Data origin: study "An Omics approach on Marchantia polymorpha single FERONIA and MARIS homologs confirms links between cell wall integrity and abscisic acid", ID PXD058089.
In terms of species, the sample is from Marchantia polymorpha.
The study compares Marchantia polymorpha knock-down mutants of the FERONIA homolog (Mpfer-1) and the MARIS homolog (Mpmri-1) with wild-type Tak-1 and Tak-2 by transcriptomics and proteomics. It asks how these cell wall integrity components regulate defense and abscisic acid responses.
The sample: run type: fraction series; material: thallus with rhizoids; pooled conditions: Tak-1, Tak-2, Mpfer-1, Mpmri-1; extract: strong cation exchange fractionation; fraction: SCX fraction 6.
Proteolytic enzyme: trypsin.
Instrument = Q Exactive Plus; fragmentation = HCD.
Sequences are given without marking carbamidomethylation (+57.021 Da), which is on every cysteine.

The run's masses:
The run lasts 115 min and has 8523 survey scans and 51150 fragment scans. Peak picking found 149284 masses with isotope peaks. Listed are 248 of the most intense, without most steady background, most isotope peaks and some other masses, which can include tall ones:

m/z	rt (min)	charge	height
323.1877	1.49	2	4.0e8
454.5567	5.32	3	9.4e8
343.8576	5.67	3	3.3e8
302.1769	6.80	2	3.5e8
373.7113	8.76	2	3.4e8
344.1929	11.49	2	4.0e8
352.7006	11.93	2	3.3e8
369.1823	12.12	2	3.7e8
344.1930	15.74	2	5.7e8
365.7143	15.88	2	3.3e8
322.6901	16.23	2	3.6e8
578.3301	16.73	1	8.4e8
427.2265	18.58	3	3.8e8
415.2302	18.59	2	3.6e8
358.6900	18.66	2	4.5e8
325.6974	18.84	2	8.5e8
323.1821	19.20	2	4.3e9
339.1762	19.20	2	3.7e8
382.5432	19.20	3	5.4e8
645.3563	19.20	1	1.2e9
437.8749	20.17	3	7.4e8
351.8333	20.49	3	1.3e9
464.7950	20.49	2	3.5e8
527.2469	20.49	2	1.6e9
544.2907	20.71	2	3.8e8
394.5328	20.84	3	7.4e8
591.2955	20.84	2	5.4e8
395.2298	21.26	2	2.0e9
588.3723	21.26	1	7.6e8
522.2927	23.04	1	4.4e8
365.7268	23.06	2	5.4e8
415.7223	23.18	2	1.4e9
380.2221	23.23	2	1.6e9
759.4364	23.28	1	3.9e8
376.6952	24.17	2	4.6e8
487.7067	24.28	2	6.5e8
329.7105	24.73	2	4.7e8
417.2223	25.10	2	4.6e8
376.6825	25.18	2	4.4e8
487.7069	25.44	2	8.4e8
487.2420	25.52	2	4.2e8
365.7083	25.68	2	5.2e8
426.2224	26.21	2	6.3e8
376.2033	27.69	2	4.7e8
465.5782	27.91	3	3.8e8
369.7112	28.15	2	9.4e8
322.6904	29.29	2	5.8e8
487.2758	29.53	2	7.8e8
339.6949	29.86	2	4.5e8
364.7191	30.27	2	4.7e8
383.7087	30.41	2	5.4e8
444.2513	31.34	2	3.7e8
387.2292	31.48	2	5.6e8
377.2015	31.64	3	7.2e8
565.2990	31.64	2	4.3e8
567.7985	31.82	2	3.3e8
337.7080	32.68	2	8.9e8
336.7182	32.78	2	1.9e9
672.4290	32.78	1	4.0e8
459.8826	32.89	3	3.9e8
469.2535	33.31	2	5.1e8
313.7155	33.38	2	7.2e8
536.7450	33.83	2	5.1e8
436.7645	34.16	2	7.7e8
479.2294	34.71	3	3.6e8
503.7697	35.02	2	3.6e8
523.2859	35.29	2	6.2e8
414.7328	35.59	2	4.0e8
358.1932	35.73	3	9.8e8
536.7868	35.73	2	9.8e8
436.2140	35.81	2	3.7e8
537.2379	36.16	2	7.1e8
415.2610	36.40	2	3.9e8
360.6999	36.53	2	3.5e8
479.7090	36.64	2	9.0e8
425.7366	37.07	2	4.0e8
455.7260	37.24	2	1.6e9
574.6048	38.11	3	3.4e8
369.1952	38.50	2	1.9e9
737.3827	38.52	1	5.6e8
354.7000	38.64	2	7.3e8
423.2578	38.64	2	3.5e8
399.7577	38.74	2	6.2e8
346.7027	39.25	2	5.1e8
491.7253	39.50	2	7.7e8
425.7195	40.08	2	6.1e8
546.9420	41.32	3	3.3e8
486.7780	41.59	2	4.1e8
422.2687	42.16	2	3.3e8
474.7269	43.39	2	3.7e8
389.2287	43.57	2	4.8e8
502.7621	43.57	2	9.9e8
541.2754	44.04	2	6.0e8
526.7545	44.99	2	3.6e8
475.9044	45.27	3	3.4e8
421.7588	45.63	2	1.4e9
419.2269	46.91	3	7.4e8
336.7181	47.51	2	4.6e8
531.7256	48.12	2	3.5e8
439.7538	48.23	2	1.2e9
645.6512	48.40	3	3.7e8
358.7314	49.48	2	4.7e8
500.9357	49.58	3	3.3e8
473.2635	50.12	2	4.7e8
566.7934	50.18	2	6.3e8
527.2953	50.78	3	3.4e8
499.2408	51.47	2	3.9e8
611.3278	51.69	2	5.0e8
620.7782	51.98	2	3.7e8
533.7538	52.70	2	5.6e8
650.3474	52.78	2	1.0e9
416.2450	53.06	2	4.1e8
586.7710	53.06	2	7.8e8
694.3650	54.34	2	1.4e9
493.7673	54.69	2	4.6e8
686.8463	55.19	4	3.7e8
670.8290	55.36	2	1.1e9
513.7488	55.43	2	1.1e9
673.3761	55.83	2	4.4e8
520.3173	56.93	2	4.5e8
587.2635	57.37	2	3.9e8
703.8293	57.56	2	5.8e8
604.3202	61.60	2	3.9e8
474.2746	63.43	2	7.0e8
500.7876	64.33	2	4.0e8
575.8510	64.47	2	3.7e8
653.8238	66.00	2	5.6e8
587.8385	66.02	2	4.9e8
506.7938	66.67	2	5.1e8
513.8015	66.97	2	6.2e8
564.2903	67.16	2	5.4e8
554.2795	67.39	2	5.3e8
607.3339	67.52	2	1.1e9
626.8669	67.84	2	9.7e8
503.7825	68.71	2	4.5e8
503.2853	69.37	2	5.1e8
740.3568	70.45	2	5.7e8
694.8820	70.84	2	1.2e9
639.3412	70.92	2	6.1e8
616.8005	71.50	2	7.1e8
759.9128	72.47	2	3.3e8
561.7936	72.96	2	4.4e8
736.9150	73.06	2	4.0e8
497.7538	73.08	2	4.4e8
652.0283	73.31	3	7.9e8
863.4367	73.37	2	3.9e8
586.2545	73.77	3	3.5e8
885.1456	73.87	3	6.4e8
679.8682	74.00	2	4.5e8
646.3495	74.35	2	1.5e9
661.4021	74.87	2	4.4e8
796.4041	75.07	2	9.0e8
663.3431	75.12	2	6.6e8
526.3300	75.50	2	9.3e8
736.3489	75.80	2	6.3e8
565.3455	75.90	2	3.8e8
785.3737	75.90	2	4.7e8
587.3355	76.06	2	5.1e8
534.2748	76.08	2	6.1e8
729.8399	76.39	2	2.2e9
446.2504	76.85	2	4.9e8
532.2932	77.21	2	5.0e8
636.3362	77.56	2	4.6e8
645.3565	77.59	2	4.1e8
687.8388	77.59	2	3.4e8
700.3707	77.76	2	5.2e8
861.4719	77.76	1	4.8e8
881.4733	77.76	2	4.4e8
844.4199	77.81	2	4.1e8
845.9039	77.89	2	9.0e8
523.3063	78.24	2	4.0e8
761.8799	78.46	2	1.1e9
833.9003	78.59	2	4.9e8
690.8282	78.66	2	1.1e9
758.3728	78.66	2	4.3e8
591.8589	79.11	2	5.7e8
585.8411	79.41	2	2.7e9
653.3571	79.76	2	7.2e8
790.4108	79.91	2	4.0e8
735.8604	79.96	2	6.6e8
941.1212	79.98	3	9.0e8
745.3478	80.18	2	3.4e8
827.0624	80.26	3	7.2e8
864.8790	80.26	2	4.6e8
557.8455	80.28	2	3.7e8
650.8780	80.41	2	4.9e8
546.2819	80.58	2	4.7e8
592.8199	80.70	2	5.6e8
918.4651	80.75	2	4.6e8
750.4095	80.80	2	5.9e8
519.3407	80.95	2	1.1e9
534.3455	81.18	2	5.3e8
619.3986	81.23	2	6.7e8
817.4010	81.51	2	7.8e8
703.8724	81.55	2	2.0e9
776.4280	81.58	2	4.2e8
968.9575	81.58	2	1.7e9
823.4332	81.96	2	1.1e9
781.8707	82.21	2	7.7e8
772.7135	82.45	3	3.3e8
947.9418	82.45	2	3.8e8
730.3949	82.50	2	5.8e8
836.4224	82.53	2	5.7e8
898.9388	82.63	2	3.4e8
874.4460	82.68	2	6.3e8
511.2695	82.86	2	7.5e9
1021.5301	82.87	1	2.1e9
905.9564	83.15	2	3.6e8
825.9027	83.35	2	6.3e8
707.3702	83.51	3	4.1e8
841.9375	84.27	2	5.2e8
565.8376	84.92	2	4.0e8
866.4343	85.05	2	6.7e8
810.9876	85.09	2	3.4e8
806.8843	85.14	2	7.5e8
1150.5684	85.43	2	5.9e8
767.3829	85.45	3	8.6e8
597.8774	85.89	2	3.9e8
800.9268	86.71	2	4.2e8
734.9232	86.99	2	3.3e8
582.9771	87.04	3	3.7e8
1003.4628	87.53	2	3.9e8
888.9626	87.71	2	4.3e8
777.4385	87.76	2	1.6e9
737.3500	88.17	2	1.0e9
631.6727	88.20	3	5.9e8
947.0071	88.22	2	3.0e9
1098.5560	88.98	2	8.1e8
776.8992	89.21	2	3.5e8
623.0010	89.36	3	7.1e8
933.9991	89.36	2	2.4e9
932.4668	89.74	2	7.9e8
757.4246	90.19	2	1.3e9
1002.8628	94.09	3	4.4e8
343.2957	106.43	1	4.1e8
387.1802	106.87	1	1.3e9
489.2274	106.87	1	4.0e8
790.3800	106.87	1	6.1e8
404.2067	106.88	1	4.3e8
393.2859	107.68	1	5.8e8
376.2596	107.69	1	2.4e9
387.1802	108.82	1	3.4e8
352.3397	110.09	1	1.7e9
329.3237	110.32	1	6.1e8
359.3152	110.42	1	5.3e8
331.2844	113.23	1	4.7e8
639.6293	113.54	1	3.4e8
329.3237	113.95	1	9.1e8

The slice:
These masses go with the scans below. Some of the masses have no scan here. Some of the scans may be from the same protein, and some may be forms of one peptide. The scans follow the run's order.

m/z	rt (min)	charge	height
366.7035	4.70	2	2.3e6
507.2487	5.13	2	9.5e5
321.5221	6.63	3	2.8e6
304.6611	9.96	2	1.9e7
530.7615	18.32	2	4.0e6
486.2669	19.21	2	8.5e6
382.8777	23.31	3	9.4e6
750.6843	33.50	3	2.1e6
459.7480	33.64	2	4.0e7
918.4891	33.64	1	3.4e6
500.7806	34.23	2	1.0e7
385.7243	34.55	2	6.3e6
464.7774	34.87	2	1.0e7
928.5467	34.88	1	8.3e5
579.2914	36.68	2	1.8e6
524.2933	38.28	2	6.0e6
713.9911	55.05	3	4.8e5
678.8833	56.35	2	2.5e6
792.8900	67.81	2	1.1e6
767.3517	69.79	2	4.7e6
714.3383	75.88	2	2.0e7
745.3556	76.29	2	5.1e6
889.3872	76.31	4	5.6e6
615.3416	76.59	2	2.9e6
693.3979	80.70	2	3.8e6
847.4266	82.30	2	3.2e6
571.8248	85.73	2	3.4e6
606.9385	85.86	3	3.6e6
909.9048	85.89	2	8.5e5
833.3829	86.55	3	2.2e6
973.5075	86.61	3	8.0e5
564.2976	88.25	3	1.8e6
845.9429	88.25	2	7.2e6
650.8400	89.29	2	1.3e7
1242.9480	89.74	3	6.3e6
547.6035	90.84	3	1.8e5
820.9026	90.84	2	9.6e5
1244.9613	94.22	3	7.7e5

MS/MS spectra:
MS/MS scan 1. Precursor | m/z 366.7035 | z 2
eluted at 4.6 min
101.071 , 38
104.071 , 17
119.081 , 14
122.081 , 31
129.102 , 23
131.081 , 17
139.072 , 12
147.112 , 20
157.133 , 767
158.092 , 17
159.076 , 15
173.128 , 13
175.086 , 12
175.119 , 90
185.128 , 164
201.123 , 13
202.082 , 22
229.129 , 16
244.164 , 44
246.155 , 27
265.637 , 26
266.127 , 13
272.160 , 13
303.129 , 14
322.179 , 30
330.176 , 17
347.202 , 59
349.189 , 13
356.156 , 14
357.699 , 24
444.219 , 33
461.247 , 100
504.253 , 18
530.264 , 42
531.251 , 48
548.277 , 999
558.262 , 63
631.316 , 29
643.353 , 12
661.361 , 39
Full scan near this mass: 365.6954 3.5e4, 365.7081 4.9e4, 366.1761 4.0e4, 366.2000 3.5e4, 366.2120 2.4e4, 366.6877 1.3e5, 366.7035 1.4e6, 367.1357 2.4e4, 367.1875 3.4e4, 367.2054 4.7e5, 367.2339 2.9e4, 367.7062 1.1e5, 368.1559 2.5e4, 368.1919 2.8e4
Suggested sequence: ALSNTAR (prob. 99%)
Annotation:
157.133  a2
158.092  y1-NH3
173.128  int(LS-CO)
175.119  y1
185.128  b2
201.123  int(LS)
202.082  int(SN)
229.129  y2-NH3
244.164  a3
246.155  y2
265.637  y5-H2O++
266.127  y5-NH3++
272.160  b3
303.129  int(SNT)
322.179  y6-H2O++
330.176  y3-NH3
347.202  y3
357.699  precursor-H2O++
444.219  y4-NH3
461.247  y4
530.264  y5-H2O
531.251  y5-NH3
548.277  y5
643.353  y6-H2O
661.361  y6

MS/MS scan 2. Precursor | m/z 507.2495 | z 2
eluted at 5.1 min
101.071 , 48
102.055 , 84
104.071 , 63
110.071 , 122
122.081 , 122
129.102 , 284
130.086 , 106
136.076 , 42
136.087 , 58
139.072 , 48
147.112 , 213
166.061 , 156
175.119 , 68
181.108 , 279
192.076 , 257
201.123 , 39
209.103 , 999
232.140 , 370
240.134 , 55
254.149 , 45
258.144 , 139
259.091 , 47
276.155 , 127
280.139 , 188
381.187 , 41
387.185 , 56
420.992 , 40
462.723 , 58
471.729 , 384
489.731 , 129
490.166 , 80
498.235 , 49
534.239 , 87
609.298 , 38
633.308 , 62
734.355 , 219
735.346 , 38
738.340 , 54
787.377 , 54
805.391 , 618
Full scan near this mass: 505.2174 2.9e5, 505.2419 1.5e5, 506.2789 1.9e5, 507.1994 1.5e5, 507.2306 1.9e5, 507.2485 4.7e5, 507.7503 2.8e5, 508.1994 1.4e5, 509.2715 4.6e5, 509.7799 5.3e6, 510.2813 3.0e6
Suggested sequence: AHATVEEEK (prob. 99%)
Annotation:
102.055  imm. E
110.071  imm. H
129.102  y1-H2O
130.086  y1-NH3
147.112  y1
181.108  a2
201.123  int(TV)
209.103  b2
258.144  y2-H2O
259.091  int(EE)
276.155  y2
280.139  b3
381.187  b4
387.185  y3-H2O
462.723  y8-H2O++
471.729  y8++
534.239  y4
609.298  b6
633.308  y5
734.355  y6
738.340  b7
787.377  y7-H2O
805.391  y7

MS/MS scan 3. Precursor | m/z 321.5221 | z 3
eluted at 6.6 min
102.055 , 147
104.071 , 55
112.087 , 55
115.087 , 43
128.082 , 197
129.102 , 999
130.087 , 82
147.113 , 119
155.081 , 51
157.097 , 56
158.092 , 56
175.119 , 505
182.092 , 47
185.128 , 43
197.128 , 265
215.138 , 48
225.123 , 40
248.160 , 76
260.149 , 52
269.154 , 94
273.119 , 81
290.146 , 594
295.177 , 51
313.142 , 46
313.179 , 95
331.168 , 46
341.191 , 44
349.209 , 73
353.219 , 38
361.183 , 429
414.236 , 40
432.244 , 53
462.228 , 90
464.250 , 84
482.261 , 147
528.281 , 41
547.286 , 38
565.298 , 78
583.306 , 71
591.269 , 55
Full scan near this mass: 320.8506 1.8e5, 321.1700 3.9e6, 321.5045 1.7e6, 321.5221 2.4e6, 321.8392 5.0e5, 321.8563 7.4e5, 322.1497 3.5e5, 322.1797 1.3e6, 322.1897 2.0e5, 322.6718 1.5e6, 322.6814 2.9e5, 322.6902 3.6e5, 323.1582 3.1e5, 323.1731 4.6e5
Suggested sequence: VKVEGTTTK (prob. 65%); or VGDTTTKIK (prob. 25%)
More than one sequence is compatible with the scan.
Annotation for the first candidate:
102.055  imm. E
129.102  y1-H2O
130.087  y1-NH3
147.113  y1
248.160  y2
349.209  y3
432.244  y8++

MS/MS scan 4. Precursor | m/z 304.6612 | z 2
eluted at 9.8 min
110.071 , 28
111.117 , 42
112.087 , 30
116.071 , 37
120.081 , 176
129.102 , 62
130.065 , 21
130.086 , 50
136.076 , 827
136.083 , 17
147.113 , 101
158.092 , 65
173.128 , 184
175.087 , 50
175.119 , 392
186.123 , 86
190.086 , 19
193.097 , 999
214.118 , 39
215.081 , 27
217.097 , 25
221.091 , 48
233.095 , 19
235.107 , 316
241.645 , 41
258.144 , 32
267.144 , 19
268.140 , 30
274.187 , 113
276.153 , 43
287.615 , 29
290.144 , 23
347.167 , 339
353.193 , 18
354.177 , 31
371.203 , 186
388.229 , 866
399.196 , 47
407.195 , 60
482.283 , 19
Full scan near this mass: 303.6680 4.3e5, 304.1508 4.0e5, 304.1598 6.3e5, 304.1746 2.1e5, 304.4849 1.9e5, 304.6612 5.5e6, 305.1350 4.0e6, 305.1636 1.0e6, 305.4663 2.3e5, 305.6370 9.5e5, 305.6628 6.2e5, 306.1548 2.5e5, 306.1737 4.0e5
Suggested sequence: none found

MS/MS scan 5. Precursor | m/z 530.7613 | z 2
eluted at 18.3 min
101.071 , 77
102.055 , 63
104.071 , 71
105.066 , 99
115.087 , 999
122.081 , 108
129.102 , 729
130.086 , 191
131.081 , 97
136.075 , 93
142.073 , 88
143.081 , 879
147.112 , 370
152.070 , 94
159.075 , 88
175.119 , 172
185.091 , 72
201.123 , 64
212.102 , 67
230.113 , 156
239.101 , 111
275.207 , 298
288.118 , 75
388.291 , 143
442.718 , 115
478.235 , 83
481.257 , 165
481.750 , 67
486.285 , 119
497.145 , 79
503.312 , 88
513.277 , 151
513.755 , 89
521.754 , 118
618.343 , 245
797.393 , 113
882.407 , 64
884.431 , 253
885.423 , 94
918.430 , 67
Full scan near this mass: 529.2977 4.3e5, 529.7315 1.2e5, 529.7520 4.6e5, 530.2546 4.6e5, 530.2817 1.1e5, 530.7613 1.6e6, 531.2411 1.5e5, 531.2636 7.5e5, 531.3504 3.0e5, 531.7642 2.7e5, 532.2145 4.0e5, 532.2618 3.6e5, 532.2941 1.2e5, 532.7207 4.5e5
Suggested sequence: unknown

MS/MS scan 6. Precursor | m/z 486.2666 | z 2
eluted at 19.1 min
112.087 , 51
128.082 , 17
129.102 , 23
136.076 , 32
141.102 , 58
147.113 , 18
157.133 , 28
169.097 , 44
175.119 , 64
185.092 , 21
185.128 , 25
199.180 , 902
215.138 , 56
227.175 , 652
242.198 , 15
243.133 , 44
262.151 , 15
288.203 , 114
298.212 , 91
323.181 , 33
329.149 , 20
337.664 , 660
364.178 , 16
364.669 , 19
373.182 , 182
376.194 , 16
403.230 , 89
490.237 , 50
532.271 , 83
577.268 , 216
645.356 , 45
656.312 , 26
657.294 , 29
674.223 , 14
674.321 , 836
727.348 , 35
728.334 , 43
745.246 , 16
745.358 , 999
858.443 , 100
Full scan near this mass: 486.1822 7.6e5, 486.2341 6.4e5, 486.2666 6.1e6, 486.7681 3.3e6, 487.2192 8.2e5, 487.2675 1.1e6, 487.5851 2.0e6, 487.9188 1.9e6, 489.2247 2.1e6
Suggested sequence: IIAPSNNSR (prob. 99%)
Annotation:
112.087  imm. R-NH3
141.102  int(AP-CO)
157.133  int(IA-CO)
169.097  int(AP)
175.119  y1
185.092  int(PS)
185.128  int(IA)
199.180  a2
227.175  b2
262.151  y2
298.212  b3
329.149  y6-NH3++
337.664  y6++
364.178  y7-H2O++
364.669  y7-NH3++
373.182  y7++
376.194  y3
490.237  y4
577.268  y5
656.312  y6-H2O
657.294  y6-NH3
674.321  y6
727.348  y7-H2O
728.334  y7-NH3
745.358  y7
858.443  y8

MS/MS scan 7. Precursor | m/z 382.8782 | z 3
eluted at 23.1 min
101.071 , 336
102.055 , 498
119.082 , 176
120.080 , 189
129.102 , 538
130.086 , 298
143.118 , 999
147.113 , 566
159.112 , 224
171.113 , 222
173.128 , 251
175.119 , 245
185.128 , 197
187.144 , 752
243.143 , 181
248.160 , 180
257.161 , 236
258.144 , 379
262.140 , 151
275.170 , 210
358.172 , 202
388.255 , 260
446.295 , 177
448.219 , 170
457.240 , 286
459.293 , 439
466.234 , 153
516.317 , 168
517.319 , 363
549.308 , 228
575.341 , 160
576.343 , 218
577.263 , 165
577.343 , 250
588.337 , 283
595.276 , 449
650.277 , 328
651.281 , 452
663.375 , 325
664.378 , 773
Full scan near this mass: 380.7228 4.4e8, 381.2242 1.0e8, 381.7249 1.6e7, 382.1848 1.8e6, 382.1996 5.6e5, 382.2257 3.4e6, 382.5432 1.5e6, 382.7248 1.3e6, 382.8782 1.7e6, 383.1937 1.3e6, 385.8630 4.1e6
Suggested sequence: NKDVTEALQK at M+1 (prob. 90%)
Annotation:
101.071  imm. Q
102.055  imm. E
129.102  y1-H2O
130.086  y1-NH3
147.113  y1
243.143  b2
257.161  y2-H2O
258.144  y2-NH3
275.170  y2
358.172  b3
388.255  y3
457.240  b4
459.293  y4
588.337  y5

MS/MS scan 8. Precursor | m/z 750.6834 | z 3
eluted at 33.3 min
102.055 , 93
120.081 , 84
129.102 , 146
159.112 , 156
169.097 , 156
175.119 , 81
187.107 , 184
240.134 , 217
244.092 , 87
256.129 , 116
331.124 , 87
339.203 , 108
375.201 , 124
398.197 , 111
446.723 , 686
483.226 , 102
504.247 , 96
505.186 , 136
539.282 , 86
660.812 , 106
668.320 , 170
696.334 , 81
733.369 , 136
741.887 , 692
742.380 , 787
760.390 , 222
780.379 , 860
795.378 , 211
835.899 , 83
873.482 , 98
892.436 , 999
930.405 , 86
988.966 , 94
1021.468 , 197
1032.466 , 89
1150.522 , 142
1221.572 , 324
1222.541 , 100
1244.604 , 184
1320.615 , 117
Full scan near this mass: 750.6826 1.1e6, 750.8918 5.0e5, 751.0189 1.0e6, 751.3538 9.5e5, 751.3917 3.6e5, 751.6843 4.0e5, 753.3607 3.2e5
Suggested sequence: unknown

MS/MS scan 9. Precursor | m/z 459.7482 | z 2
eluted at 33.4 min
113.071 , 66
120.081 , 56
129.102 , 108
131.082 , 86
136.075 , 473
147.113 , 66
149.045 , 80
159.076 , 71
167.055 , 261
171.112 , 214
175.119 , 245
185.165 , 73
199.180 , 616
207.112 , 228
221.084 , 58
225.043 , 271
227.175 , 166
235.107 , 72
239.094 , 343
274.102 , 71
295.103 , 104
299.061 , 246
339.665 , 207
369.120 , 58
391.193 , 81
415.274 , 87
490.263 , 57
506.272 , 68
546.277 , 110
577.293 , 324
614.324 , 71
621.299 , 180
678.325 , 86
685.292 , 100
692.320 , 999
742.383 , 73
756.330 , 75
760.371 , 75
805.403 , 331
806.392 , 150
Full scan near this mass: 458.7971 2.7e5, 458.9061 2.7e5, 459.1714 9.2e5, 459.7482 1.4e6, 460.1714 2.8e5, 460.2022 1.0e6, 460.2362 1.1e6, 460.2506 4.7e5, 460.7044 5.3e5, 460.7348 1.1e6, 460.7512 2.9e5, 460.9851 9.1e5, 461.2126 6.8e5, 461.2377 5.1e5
Suggested sequence: ILDSVSER (prob. 99%)
Annotation:
175.119  y1
199.180  a2
227.175  b2
391.193  y3
490.263  y4
577.293  y5
692.320  y6
805.403  y7

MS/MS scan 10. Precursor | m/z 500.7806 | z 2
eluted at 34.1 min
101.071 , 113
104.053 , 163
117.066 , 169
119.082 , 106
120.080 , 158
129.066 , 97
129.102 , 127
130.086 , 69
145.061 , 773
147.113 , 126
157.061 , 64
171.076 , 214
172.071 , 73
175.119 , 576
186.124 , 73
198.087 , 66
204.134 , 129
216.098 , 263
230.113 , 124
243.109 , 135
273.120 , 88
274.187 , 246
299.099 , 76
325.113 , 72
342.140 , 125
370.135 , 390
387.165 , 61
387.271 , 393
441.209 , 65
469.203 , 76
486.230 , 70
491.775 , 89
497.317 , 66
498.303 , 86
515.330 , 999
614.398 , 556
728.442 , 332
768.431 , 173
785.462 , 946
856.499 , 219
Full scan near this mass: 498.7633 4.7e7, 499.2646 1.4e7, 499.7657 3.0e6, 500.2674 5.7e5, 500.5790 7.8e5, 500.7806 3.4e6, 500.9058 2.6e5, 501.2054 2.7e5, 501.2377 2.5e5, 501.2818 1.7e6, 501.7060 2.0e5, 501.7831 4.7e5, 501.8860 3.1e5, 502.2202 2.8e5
Suggested sequence: SGAGNVQLVR (prob. 99%)
Annotation:
101.071  imm. Q
117.066  a2
129.066  int(GA)
145.061  b2
172.071  int(GN)
175.119  y1
198.087  b3-H2O
216.098  b3
243.109  int(AGN)
273.120  b4
274.187  y2
370.135  b5-NH3
387.165  b5
387.271  y3
469.203  b6-NH3
486.230  b6
491.775  precursor-H2O++
497.317  y4-H2O
498.303  y4-NH3
515.330  y4
614.398  y5
728.442  y6
768.431  y7-NH3
785.462  y7
856.499  y8

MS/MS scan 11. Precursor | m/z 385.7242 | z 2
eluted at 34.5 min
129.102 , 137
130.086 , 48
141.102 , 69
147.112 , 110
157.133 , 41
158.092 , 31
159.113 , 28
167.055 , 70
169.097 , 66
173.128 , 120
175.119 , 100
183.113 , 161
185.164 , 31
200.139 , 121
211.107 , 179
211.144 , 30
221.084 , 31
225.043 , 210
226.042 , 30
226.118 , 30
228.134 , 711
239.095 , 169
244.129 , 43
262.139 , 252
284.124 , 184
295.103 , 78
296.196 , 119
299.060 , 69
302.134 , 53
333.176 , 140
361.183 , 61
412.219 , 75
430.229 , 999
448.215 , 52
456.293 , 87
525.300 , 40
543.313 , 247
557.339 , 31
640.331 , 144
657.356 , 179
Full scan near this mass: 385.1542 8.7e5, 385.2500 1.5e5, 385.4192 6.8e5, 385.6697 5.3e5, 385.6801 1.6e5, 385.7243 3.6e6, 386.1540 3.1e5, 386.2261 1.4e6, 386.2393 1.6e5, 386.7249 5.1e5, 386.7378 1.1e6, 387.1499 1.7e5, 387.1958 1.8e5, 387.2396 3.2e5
Suggested sequence: LNIPADK (prob. 99%)
Annotation:
129.102  y1-H2O
130.086  y1-NH3
141.102  int(PA-CO)
147.112  y1
169.097  int(PA)
200.139  a2
211.107  b2-NH3
211.144  int(IP)
228.134  b2
244.129  y2-H2O
262.139  y2
284.124  int(PAD)
333.176  y3
412.219  y4-H2O
430.229  y4
525.300  y5-H2O
543.313  y5
640.331  y6-NH3
657.356  y6

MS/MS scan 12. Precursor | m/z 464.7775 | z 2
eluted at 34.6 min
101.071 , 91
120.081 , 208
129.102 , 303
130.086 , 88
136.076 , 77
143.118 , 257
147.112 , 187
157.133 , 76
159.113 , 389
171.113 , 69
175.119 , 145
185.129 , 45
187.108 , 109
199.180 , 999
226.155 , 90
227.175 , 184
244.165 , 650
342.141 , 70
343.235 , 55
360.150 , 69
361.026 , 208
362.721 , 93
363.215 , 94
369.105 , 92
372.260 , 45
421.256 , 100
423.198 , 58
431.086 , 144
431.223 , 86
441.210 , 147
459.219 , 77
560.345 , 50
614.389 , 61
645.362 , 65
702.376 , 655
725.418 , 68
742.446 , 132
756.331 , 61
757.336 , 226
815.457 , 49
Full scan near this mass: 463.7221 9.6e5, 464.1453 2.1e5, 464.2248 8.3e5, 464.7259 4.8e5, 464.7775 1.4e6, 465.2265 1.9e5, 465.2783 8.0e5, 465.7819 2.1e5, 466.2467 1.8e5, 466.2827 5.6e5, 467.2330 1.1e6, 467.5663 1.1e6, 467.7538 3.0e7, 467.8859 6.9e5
Suggested sequence: LIGSGSAVPK (prob. 99%)
Annotation:
129.102  y1-H2O
130.086  y1-NH3
143.118  int(IG-CO)
147.112  y1
171.113  int(IG)
199.180  a2
226.155  y2-H2O
227.175  b2
244.165  y2
343.235  y3
645.362  y7
702.376  y8
815.457  y9

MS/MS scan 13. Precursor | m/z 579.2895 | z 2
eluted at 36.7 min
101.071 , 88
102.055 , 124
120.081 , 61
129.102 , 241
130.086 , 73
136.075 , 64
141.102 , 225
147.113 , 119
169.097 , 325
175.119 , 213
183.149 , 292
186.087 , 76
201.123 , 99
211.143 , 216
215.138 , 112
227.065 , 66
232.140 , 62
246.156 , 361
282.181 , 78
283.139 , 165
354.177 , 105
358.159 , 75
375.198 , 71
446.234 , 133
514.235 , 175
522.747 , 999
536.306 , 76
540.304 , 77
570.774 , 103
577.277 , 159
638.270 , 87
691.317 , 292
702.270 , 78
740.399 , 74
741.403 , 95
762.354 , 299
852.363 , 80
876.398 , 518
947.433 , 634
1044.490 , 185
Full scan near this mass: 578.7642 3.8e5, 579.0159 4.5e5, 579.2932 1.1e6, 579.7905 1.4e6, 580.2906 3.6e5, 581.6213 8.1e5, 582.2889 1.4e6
Suggested sequence: LPANANMAEAR (prob. 99%)
Annotation:
102.055  imm. E
141.102  int(PA-CO)
169.097  int(PA)
175.119  y1
183.149  a2
186.087  int(AN)
211.143  b2
246.156  y2
282.181  b3
283.139  int(PAN)
354.177  int(PANA)
375.198  y3
446.234  y4
514.235  y10-NH3++
522.747  y10++
570.774  precursor-NH3++
577.277  y5
691.317  y6
762.354  y7
876.398  y8
947.433  y9
1044.490  y10

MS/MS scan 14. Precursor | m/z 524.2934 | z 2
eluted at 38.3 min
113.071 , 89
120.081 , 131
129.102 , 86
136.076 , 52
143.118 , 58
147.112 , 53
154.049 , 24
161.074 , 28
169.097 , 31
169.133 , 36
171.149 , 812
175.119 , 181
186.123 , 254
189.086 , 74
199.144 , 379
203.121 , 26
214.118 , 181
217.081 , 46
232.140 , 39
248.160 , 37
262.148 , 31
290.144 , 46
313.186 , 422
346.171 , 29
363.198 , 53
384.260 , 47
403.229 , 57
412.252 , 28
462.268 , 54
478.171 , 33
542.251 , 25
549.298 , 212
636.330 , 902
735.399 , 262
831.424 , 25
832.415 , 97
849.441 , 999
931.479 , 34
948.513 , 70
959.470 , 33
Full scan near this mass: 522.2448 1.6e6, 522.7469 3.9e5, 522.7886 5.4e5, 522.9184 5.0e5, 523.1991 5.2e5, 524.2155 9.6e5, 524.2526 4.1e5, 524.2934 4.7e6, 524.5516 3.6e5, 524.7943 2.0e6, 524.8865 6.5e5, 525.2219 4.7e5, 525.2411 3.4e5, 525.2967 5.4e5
Suggested sequence: VVNVSSVTSR (prob. 99%)
Annotation:
171.149  a2
175.119  y1
186.123  int(VN-CO)
189.086  int(TS)
199.144  b2
214.118  int(VN)
262.148  y2
313.186  b3
346.171  y3-NH3
363.198  y3
384.260  a4
412.252  b4
462.268  y4
549.298  y5
636.330  y6
735.399  y7
831.424  y8-H2O
832.415  y8-NH3
849.441  y8
931.479  y9-NH3
948.513  y9

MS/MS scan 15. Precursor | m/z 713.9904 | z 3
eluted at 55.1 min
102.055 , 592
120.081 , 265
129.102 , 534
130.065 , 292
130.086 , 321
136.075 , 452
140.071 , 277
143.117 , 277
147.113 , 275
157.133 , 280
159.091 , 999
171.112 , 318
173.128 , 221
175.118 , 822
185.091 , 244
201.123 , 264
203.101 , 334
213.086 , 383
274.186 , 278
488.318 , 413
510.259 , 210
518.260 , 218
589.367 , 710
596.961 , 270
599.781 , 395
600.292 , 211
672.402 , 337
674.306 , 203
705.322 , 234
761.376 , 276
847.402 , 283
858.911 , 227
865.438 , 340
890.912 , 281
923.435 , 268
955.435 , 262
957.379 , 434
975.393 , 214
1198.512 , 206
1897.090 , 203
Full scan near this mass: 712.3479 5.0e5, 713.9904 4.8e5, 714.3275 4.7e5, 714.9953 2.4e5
Suggested sequence: ETESDRQEWNEM[+15.9949]TTLVR (prob. 99%)
Annotation:
102.055  a1
159.091  imm. W
175.118  y1
203.101  a2
213.086  b2-H2O
274.186  y2
488.318  y4
589.367  y5
672.402  y6-CH4SO
847.402  y13++
858.911  y14-CH4SO++
865.438  y7
890.912  y14++
923.435  y15-CH4SO++
955.435  y15++
957.379  b8-H2O
975.393  b8

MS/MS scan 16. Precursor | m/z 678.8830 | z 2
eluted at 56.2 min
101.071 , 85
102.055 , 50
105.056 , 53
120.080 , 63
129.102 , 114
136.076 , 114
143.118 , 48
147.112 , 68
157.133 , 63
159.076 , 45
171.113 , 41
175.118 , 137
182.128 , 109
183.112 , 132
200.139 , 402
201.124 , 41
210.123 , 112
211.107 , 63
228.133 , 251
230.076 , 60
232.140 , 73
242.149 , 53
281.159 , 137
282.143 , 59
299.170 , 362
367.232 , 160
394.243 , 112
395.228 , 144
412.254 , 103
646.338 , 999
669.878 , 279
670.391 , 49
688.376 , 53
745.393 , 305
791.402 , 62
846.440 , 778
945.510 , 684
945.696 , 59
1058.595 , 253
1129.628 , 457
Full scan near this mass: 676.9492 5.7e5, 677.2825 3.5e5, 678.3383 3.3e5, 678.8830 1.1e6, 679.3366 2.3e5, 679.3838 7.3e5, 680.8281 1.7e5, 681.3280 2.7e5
Suggested sequence: QVAIVTGANTGIGR (prob. 99%)
Annotation:
101.071  a1
143.118  int(VA-CO)
159.076  int(TG)
171.113  int(VA)
175.118  y1
183.112  int(VT-H2O)
200.139  a2
201.124  int(VT)
210.123  b2-H2O
211.107  b2-NH3
228.133  b2
232.140  y2
281.159  b3-H2O
282.143  b3-NH3
299.170  b3
394.243  b4-H2O
395.228  b4-NH3
412.254  b4
669.878  precursor-H2O++
688.376  y7
745.393  y8
846.440  y9
945.510  y10
1058.595  y11
1129.628  y12

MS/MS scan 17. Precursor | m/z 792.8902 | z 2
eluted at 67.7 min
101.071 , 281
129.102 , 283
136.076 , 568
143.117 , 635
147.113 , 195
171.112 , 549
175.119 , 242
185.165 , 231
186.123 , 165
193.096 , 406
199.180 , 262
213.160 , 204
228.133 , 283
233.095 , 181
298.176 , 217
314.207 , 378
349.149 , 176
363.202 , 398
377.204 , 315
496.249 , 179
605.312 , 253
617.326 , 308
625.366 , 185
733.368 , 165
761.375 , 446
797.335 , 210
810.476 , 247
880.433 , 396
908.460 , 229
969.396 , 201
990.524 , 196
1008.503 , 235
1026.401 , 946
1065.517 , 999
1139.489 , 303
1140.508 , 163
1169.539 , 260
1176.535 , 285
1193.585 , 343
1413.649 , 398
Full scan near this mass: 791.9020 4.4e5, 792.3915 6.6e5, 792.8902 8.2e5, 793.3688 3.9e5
Suggested sequence: AVGYQGQFQDLTEK at M+1 (prob. 99%)
Annotation:
101.071  imm. Q
129.102  y1-H2O
136.076  imm. Y
143.117  a2
147.113  y1
171.112  b2
228.133  b3
349.149  int(GYQ)
377.204  y3
496.249  y8-NH3++
605.312  y5
733.368  y6
880.433  y7
1008.503  y8
1065.517  y9
1176.535  y10-NH3
1193.585  y10
1413.649  y12

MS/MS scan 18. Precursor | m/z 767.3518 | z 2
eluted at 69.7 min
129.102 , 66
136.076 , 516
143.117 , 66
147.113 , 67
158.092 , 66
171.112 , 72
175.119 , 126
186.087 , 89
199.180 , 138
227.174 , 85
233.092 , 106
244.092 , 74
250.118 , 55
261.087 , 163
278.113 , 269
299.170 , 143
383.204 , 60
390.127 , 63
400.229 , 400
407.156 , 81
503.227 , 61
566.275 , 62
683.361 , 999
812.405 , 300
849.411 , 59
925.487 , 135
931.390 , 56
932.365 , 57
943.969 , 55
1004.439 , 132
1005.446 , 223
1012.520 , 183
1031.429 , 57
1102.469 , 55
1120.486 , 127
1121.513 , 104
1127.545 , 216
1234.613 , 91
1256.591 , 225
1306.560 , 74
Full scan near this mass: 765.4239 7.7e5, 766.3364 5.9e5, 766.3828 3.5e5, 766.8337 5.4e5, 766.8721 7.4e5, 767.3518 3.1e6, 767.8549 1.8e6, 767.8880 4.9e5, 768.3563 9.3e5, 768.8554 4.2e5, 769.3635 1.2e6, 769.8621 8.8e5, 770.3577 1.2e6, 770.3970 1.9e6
Suggested sequence: YNEDSLEPWPQR (prob. 99%)
Annotation:
136.076  imm. Y
158.092  y1-NH3
175.119  y1
244.092  int(NE)
250.118  a2
261.087  b2-NH3
278.113  b2
383.204  y3-NH3
390.127  b3-NH3
400.229  y3
407.156  b3
683.361  y5
812.405  y6
925.487  y7
1012.520  y8
1127.545  y9
1256.591  y10

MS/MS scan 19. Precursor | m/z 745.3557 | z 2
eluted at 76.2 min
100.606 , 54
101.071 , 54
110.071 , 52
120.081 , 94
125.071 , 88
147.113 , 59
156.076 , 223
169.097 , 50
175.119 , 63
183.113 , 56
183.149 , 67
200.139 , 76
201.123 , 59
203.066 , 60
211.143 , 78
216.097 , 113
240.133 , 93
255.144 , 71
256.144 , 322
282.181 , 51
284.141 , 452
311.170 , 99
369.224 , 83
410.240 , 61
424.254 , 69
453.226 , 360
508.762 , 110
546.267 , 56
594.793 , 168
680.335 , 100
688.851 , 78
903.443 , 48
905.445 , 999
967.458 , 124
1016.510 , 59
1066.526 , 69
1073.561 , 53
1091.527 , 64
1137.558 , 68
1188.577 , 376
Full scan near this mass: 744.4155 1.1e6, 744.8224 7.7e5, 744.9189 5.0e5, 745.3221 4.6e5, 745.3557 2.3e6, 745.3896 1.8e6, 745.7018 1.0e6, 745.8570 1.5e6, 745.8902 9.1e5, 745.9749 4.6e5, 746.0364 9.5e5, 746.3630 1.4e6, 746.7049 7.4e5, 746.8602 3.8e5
Suggested sequence: DSVPWPQSSPSFR (prob. 99%)
Annotation:
101.071  imm. Q
120.081  imm. F
175.119  y1
203.066  b2
216.097  int(QS)
256.144  int(PW-CO)
284.141  int(PW)
453.226  y8++
546.267  y9++
594.793  y10++
680.335  y6
905.445  y8
1091.527  y9
1188.577  y10
Likely interfering peptide: LPAAAVGDM[+15.9949]VMATVK, charge 2, m/z 745.39; its peaks: y1 147.113, b2 211.143, b3 282.181, b5 424.254, y9 967.458, y10 1066.526, y11 1137.558

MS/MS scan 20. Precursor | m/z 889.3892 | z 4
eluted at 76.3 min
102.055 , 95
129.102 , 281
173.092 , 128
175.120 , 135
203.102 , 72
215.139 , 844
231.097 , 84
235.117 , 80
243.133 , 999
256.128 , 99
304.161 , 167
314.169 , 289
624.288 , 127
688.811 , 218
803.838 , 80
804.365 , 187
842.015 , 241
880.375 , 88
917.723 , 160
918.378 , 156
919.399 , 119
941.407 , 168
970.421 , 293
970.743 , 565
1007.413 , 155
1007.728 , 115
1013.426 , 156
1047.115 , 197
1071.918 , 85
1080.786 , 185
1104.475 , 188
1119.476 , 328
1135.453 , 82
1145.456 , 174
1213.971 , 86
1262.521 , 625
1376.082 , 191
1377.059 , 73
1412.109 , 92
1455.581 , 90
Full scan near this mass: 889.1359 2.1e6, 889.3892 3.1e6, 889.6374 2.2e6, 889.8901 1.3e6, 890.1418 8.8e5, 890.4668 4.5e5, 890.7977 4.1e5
Suggested sequence: LEATTESAGGLPHFEYEDDDEKAEDEELEER at M+1 (prob. 99%)
Annotation:
102.055  imm. E
173.092  int(AT)
175.120  y1
203.102  int(TT)
215.139  a2
231.097  int(TE)
235.117  int(PH)
243.133  b2
304.161  y2
314.169  b3
624.288  y10++
688.811  y11++
803.838  y13++
804.365  y6
842.015  y20+++
917.723  y23+++
919.399  y7
941.407  y24+++
970.421  y25+++
1007.413  y16++
1013.426  y26+++
1047.115  y27+++
1071.918  y17++
1080.786  y28+++
1104.475  y29+++
1119.476  y9
1145.456  y18++
1213.971  y19++
1262.521  y20++
1376.082  y23++

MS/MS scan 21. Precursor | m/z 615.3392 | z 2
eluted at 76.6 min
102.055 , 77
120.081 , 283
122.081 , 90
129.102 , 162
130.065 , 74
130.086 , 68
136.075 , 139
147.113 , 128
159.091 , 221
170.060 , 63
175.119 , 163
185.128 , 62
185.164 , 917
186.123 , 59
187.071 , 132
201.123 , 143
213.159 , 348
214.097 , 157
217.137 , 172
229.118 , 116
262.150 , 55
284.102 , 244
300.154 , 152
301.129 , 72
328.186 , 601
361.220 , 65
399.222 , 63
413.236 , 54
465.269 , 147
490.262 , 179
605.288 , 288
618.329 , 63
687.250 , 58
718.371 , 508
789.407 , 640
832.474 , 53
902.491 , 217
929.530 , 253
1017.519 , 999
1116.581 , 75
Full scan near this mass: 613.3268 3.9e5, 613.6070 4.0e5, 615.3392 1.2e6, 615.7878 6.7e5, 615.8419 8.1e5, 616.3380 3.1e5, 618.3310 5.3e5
Suggested sequence: LVDLALDEVSR (prob. 99%)
Annotation:
102.055  imm. E
175.119  y1
185.128  int(LA)
185.164  a2
201.123  int(DL-CO)
213.159  b2
229.118  int(DL)
262.150  y2
300.154  int(DLA)
328.186  b3
361.220  y3
399.222  int(VDLA)
413.236  int(DLAL)
490.262  y4
605.288  y5
718.371  y6
789.407  y7
902.491  y8
1017.519  y9
1116.581  y10

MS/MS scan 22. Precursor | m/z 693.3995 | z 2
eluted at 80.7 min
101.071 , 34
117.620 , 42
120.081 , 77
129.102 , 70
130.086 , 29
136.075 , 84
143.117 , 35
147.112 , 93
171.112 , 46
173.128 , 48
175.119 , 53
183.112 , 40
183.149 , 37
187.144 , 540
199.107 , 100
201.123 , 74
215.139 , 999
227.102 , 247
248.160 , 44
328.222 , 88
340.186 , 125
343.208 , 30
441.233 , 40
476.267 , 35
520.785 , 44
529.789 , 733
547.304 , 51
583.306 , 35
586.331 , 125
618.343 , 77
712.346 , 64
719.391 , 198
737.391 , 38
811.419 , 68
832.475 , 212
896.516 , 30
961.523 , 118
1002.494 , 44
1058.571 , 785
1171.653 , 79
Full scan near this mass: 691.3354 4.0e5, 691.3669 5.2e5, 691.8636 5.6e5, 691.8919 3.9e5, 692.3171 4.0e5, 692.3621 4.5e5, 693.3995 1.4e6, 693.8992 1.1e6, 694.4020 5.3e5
Suggested sequence: TLLPEITAAEVTK (prob. 99%)
Annotation:
129.102  y1-H2O
130.086  y1-NH3
147.112  y1
173.128  int(VT-CO)
183.112  int(VT-H2O)
187.144  a2
199.107  int(PE-CO)
201.123  int(VT)
215.139  b2
227.102  int(PE)
248.160  y2
328.222  b3
340.186  int(LPE)
441.233  int(PEIT)
476.267  y4
520.785  y10-H2O++
529.789  y10++
547.304  y5
583.306  int(PEITAA)
586.331  y11++
618.343  y6
719.391  y7
832.475  y8
961.523  y9
1058.571  y10
1171.653  y11

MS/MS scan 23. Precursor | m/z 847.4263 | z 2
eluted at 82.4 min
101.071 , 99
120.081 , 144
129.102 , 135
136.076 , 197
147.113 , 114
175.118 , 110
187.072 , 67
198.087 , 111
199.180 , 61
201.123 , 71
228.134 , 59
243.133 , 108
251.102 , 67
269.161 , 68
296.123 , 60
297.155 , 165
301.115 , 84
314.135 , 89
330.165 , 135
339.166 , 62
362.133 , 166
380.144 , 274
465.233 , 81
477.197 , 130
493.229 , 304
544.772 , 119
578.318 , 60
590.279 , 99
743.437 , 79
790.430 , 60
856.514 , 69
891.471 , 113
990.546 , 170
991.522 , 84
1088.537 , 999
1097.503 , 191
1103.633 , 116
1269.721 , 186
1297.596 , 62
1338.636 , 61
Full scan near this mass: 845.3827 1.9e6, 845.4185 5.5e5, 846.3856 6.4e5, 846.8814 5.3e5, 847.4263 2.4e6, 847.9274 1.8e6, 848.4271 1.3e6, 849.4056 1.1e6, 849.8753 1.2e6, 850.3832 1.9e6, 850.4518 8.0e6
Suggested sequence: YSELIPCLDQSLQK (prob. 90%)
Annotation:
101.071  imm. Q
129.102  y1-H2O
136.076  imm. Y
147.113  y1
201.123  int(SL)
243.133  int(EL)
251.102  b2
330.165  int(SEL)
362.133  b3-H2O
380.144  b3
465.233  a4
493.229  b4
544.772  y9++
1088.537  y9

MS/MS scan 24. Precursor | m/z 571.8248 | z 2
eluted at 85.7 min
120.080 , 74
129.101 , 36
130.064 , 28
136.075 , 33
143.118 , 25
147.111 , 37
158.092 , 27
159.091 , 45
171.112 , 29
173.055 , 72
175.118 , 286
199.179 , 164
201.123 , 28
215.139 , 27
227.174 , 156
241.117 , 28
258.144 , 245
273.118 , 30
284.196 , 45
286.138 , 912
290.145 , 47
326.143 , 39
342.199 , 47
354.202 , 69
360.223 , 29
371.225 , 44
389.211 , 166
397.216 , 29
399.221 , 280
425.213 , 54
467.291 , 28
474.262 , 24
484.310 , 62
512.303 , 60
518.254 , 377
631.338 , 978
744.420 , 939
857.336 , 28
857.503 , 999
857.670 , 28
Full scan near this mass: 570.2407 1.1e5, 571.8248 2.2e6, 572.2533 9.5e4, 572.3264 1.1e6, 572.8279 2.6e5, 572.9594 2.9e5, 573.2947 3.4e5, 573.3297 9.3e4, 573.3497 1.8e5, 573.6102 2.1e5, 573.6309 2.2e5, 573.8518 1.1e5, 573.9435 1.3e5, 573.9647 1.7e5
Suggested sequence: DGILLLEVDR (prob. 99%)
Annotation:
143.118  int(GI-CO)
158.092  y1-NH3
171.112  int(GI)
173.055  b2
175.118  y1
199.179  int(IL-CO)
227.174  int(IL)
258.144  a3
273.118  y2-NH3
284.196  int(GIL)
286.138  b3
290.145  y2
342.199  int(LEV)
371.225  a4
389.211  y3
399.221  b4
484.310  a5
512.303  b5
518.254  y4
631.338  y5
744.420  y6
857.503  y7

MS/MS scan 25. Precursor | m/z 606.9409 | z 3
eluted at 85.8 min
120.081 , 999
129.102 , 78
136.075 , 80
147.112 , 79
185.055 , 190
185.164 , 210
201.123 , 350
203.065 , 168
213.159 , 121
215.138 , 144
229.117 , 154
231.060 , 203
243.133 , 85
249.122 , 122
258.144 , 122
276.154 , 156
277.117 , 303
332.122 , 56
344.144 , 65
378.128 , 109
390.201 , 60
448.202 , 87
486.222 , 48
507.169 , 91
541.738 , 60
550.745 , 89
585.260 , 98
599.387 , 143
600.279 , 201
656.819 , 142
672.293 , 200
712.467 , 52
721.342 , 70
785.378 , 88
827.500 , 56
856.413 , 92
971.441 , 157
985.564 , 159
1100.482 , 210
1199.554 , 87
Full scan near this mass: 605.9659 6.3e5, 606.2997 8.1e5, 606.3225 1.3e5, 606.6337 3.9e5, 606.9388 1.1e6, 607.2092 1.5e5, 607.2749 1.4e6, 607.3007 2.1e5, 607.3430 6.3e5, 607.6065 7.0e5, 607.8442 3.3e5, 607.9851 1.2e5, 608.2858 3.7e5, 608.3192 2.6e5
Suggested sequence: DDFEIVEDALSHGDEK (prob. 99%)
Annotation:
120.081  imm. F
129.102  y1-H2O
147.112  y1
185.164  int(IV-CO)
201.123  int(LS)
203.065  a2
213.159  int(IV)
215.138  int(EI-CO)
229.117  int(VE)
231.060  b2
243.133  int(EI)
249.122  int(FE-CO)
258.144  y2-H2O
276.154  y2
277.117  int(FE)
344.144  int(VED)
378.128  b3
390.201  int(FEI)
448.202  y4
486.222  y9++
507.169  b4
541.738  y10-H2O++
550.745  y10++
585.260  y5
600.279  y11++
656.819  y12++
672.293  y6
721.342  y13++
785.378  y7
856.413  y8
971.441  y9
1100.482  y10
1199.554  y11

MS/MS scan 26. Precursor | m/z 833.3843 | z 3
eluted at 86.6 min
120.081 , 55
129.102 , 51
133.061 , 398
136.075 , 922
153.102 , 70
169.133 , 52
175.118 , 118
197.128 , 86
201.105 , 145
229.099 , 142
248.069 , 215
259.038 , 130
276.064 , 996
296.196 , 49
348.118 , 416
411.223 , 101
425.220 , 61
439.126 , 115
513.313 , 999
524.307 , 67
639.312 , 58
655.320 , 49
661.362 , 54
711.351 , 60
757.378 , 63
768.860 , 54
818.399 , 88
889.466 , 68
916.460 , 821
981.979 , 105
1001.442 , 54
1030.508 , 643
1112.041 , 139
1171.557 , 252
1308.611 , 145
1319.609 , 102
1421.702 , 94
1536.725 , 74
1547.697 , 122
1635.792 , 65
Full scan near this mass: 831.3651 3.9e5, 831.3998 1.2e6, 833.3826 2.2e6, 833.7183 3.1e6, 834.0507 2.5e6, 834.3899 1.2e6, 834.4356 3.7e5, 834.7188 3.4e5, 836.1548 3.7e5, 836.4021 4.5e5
Suggested sequence: DCYPMPVVDLHGLEDEDPQIR (prob. 99%)
Annotation:
136.075  imm. Y
169.133  int(PV-CO)
175.118  y1
197.128  int(PV)
201.105  int(PM-CO)
229.099  int(PM)
248.069  a2
276.064  b2
296.196  int(PVV)
411.223  int(PVVD)
425.220  int(PMPV)
439.126  b3
513.313  y4
524.307  int(PVVDL)
639.312  int(PMPVVD)
661.362  int(PVVDLH)
711.351  y12++
757.378  y6
768.860  y13++
818.399  y14++
916.460  y16++
981.979  y17++
1001.442  y8
1030.508  y18++
1112.041  y19++
1171.557  y10
1308.611  y11
1421.702  y12
1536.725  y13
1635.792  y14

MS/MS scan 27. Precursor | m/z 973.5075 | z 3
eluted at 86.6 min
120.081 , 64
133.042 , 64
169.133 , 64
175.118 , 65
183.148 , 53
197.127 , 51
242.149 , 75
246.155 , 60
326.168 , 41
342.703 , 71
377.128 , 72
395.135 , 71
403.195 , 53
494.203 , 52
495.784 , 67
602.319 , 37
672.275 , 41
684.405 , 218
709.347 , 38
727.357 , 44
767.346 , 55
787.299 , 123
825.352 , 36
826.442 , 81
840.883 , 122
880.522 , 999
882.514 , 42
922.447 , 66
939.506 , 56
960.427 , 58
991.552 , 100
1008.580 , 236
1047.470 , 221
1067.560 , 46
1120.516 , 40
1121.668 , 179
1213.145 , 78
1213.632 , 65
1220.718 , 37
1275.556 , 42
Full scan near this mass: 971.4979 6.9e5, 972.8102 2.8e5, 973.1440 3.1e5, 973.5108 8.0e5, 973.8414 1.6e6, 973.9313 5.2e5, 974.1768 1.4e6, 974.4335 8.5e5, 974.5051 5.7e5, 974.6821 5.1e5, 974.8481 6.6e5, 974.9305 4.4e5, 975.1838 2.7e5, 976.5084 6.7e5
Suggested sequence: FSCVTTFEPVDKDATVIQPVPELVAR (prob. 90%)
Annotation:
120.081  imm. F
133.042  imm. C(cam)
169.133  int(PV-CO)
175.118  y1
197.127  int(PV)
242.149  int(IQ)
246.155  y2
326.168  int(EPV)
342.703  y6++
377.128  b3-H2O
395.135  b3
494.203  b4
495.784  y9-H2O++
684.405  y6
825.352  b7-H2O
840.883  b15-H2O++
880.522  y8
991.552  y9-NH3
1008.580  y9
1121.668  y10
1213.145  y22++
1220.718  y11

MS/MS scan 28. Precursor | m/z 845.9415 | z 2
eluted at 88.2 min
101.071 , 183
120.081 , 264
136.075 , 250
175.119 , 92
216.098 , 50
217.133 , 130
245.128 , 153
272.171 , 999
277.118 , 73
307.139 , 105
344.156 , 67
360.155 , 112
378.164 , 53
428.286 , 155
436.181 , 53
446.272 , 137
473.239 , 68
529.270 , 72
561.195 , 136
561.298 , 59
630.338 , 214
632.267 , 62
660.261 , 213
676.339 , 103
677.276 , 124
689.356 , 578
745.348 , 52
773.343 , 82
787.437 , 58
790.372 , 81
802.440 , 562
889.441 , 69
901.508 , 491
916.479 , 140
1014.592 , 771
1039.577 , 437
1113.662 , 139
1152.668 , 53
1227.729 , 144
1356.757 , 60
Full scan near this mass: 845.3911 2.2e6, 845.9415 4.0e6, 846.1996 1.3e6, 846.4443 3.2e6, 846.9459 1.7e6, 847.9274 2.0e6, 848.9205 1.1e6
Suggested sequence: GGGYENVLVIGADALSR (prob. 99%)
Annotation:
136.075  imm. Y
175.119  y1
446.272  y4
561.195  b6-NH3
561.298  y5
660.261  b7-NH3
689.356  y7
773.343  b8-NH3
790.372  b8
802.440  y8
889.441  b9
901.508  y9
1014.592  y10
1113.662  y11
1356.757  y13

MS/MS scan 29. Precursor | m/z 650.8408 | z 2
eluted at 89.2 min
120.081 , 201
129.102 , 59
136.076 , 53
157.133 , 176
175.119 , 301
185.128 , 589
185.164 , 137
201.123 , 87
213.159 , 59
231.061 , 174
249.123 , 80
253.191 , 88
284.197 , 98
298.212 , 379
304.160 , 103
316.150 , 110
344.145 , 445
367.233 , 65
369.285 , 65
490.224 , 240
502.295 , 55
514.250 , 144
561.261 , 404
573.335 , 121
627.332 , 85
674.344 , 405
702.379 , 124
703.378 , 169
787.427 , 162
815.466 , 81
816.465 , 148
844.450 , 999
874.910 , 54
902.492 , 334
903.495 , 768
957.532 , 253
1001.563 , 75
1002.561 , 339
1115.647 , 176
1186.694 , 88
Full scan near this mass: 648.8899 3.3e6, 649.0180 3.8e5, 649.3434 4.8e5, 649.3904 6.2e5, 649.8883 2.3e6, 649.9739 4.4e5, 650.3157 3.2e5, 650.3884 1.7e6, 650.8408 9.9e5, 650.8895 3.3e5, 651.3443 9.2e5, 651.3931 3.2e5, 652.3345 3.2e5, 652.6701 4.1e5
Suggested sequence: DDLLGLIAGEER (prob. 99%)
Annotation:
157.133  int(IA-CO)
175.119  y1
185.128  int(IA)
231.061  b2
284.197  int(LLG)
298.212  int(LIA)
304.160  y2
316.150  a3
344.145  b3
490.224  y4
514.250  b5
561.261  y5
627.332  b6
674.344  y6
787.427  y7
844.450  y8
957.532  y9

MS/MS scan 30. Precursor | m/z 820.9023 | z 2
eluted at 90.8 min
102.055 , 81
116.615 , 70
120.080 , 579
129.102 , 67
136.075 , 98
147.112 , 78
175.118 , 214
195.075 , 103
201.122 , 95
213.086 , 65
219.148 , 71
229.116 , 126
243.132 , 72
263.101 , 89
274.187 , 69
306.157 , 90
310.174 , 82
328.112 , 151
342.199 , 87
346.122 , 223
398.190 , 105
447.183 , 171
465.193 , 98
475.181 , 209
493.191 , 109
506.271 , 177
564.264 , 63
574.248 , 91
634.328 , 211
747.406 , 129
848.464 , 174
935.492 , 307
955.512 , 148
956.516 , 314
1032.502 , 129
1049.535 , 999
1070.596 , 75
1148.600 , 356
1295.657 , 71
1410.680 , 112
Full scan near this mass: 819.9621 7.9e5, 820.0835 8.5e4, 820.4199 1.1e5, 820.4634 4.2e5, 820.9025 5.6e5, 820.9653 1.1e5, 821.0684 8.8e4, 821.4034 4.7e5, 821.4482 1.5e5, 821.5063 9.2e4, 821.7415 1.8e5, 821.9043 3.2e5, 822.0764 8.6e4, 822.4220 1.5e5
Suggested sequence: ETDFVNSTIQSLMR (prob. 99%)
Annotation:
102.055  a1
120.080  imm. F
175.118  y1
201.122  int(SL)
213.086  b2-H2O
263.101  int(DF)
306.157  y2
328.112  b3-H2O
346.122  b3
465.193  a4
475.181  b4-H2O
493.191  b4
506.271  y4
574.248  b5-H2O
634.328  y5
747.406  y6
848.464  y7
935.492  y8
1032.502  y9-NH3
1049.535  y9
1148.600  y10
1295.657  y11
1410.680  y12

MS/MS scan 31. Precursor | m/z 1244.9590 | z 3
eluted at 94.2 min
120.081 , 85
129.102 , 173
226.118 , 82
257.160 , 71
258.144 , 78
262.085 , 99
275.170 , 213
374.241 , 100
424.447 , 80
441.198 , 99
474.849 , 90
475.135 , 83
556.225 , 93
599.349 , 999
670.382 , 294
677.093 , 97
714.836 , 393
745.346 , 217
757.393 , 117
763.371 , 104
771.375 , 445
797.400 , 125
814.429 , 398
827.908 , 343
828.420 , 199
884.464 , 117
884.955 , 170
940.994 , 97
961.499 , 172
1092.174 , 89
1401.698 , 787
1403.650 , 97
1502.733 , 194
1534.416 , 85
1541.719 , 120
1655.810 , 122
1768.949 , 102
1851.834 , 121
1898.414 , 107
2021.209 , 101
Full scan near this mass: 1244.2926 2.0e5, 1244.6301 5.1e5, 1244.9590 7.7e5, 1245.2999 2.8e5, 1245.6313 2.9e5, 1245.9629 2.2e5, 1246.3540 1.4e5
Suggested sequence: ALEM[+15.9949]ANVKPEDVDLILLCTSTPDDLFGSAPQVQK at M+2 (prob. 90%)
Annotation:
120.081  imm. F
129.102  y1-H2O
226.118  int(PQ)
257.160  y2-H2O
258.144  y2-NH3
262.085  int(CT)
275.170  y2
374.241  y3
441.198  int(PEDV)
556.225  int(PEDVD)
599.349  y5
670.382  y6
714.836  b13++
745.346  b7
771.375  b14++
797.400  y8-NH3
814.429  y8
827.908  b15++
884.464  b16++
940.994  b17++
961.499  y9
1401.698  y13
1502.733  y14
1541.719  b14

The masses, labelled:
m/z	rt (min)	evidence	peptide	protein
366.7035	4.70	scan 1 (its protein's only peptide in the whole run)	ALSNTAR	Mitochondrial import receptor subunit TOM22 (A0A176WRN2) (rests on one peptide)
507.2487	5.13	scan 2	AHATVEEEK	Ubiquitinyl hydrolase 1 (A0A176W4H3)
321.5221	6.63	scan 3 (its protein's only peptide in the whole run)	VKVEGTTTK (uncertain)	ER membrane protein complex subunit 7 beta-sandwich domain-containing protein (A0AAF6BY86), if the peptide is right (rests on one peptide)
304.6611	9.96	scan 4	unknown	-
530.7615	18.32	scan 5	unknown	-
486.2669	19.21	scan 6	IIAPSNNSR	Fe2OG dioxygenase domain-containing protein (A0AAF6BMA5)
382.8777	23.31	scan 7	NKDVTEALQK at M+1	ERBB-3 BINDING PROTEIN 1 (A0A176W361)
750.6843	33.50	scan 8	unknown	-
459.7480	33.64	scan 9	ILDSVSER	beta-ketoacyl-[acyl-carrier-protein] synthase III (A0A2R6X2S2)
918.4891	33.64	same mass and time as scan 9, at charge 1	ILDSVSER	beta-ketoacyl-[acyl-carrier-protein] synthase III (A0A2R6X2S2)
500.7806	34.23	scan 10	SGAGNVQLVR	Plastid lipid-associated protein/fibrillin conserved domain-containing protein (A0A176W130)
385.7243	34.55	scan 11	LNIPADK	beta-ketoacyl-[acyl-carrier-protein] synthase III (A0A2R6X2S2)
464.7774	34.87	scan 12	LIGSGSAVPK	beta-ketoacyl-[acyl-carrier-protein] synthase III (A0A2R6X2S2)
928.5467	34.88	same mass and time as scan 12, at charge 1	LIGSGSAVPK	beta-ketoacyl-[acyl-carrier-protein] synthase III (A0A2R6X2S2)
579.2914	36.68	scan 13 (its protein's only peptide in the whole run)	LPANANMAEAR	a variant or close relative of very-long-chain 3-oxoacyl-CoA synthase (A0A176VHS7) (rests on one peptide)
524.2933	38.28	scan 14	VVNVSSVTSR	Short-chain dehydrogenase (A0AAF6BGK1)
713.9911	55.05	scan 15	ETESDRQEWNEM[+15.9949]TTLVR	Methyltransferase (A0AAF6BMI8)
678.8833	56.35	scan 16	QVAIVTGANTGIGR	Short-chain dehydrogenase (A0AAF6BGK1)
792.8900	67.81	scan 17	AVGYQGQFQDLTEK at M+1	Fe2OG dioxygenase domain-containing protein (A0AAF6BMA5)
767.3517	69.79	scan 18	YNEDSLEPWPQR	Methyltransferase (A0AAF6BMI8)
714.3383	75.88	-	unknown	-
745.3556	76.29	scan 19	DSVPWPQSSPSFR	Fe2OG dioxygenase domain-containing protein (A0AAF6BMA5)
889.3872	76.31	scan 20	LEATTESAGGLPHFEYEDDDEKAEDEELEER at M+1	Ubiquitinyl hydrolase 1 (A0A176W4H3)
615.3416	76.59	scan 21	LVDLALDEVSR	Peptidase M16 N-terminal domain-containing protein (A0AAF6AW87)
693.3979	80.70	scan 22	TLLPEITAAEVTK	Peptidase M16 N-terminal domain-containing protein (A0AAF6AW87)
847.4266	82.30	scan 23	YSELIPCLDQSLQK	Methyltransferase (A0AAF6BMI8)
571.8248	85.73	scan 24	DGILLLEVDR	Methyltransferase (A0AAF6BMI8)
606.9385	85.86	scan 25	DDFEIVEDALSHGDEK	Methyltransferase (A0AAF6BMI8)
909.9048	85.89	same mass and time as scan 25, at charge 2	DDFEIVEDALSHGDEK	Methyltransferase (A0AAF6BMI8)
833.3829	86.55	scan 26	DCYPMPVVDLHGLEDEDPQIR	Fe2OG dioxygenase domain-containing protein (A0AAF6BMA5)
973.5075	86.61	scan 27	FSCVTTFEPVDKDATVIQPVPELVAR	Fe2OG dioxygenase domain-containing protein (A0AAF6BMA5)
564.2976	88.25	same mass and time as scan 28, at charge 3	GGGYENVLVIGADALSR	beta-ketoacyl-[acyl-carrier-protein] synthase III (A0A2R6X2S2)
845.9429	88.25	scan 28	GGGYENVLVIGADALSR	beta-ketoacyl-[acyl-carrier-protein] synthase III (A0A2R6X2S2)
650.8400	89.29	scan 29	DDLLGLIAGEER	Plastid lipid-associated protein/fibrillin conserved domain-containing protein (A0A176W130)
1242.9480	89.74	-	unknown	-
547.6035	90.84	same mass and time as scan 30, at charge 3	ETDFVNSTIQSLMR	Ubiquitinyl hydrolase 1 (A0A176W4H3)
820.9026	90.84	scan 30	ETDFVNSTIQSLMR	Ubiquitinyl hydrolase 1 (A0A176W4H3)
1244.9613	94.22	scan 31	ALEM[+15.9949]ANVKPEDVDLILLCTSTPDDLFGSAPQVQK at M+2	beta-ketoacyl-[acyl-carrier-protein] synthase III (A0A2R6X2S2)

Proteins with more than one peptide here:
- Scans 2, 20 and 30: 3 peptides of Ubiquitinyl hydrolase 1 (AXG93_3911s1140, A0A176W4H3). These scans cover residues 1359-1389, 1531-1544 and 1665-1673 of its 1858 residues.
- Scans 6, 17, 19, 26 and 27: 5 peptides of Fe2OG dioxygenase domain-containing protein (Mp_6g01130, A0AAF6BMA5). These scans cover residues 48-68, 128-141, 162-174 and 300-334 of its 402 residues.
- Scans 9, 11, 12, 28 and 31: 5 peptides of beta-ketoacyl-[acyl-carrier-protein] synthase III (MARPO_0040s0081, A0A2R6X2S2). These scans cover residues 87-96, 144-177, 209-225 and 350-364 of its 418 residues.
- Scans 10 and 29: 2 peptides of Plastid lipid-associated protein/fibrillin conserved domain-containing protein (AXG93_2471s1070, A0A176W130). These scans cover residues 42-63 of its 224 residues.
- Scans 14 and 16: 2 peptides of Short-chain dehydrogenase (Mp_5g09350, A0AAF6BGK1). These scans cover residues 5-18 and 135-144 of its 329 residues.
- Scans 15, 18, 23, 24 and 25: 5 peptides of Methyltransferase (Mp_6g01780, A0AAF6BMI8). These scans cover residues 164-177, 369-378, 396-412, 473-484 and 656-671 of its 686 residues.
- Scans 21 and 22: 2 peptides of Peptidase M16 N-terminal domain-containing protein (Mp_3g01210, A0AAF6AW87). These scans cover residues 437-449 and 855-865 of its 1007 residues.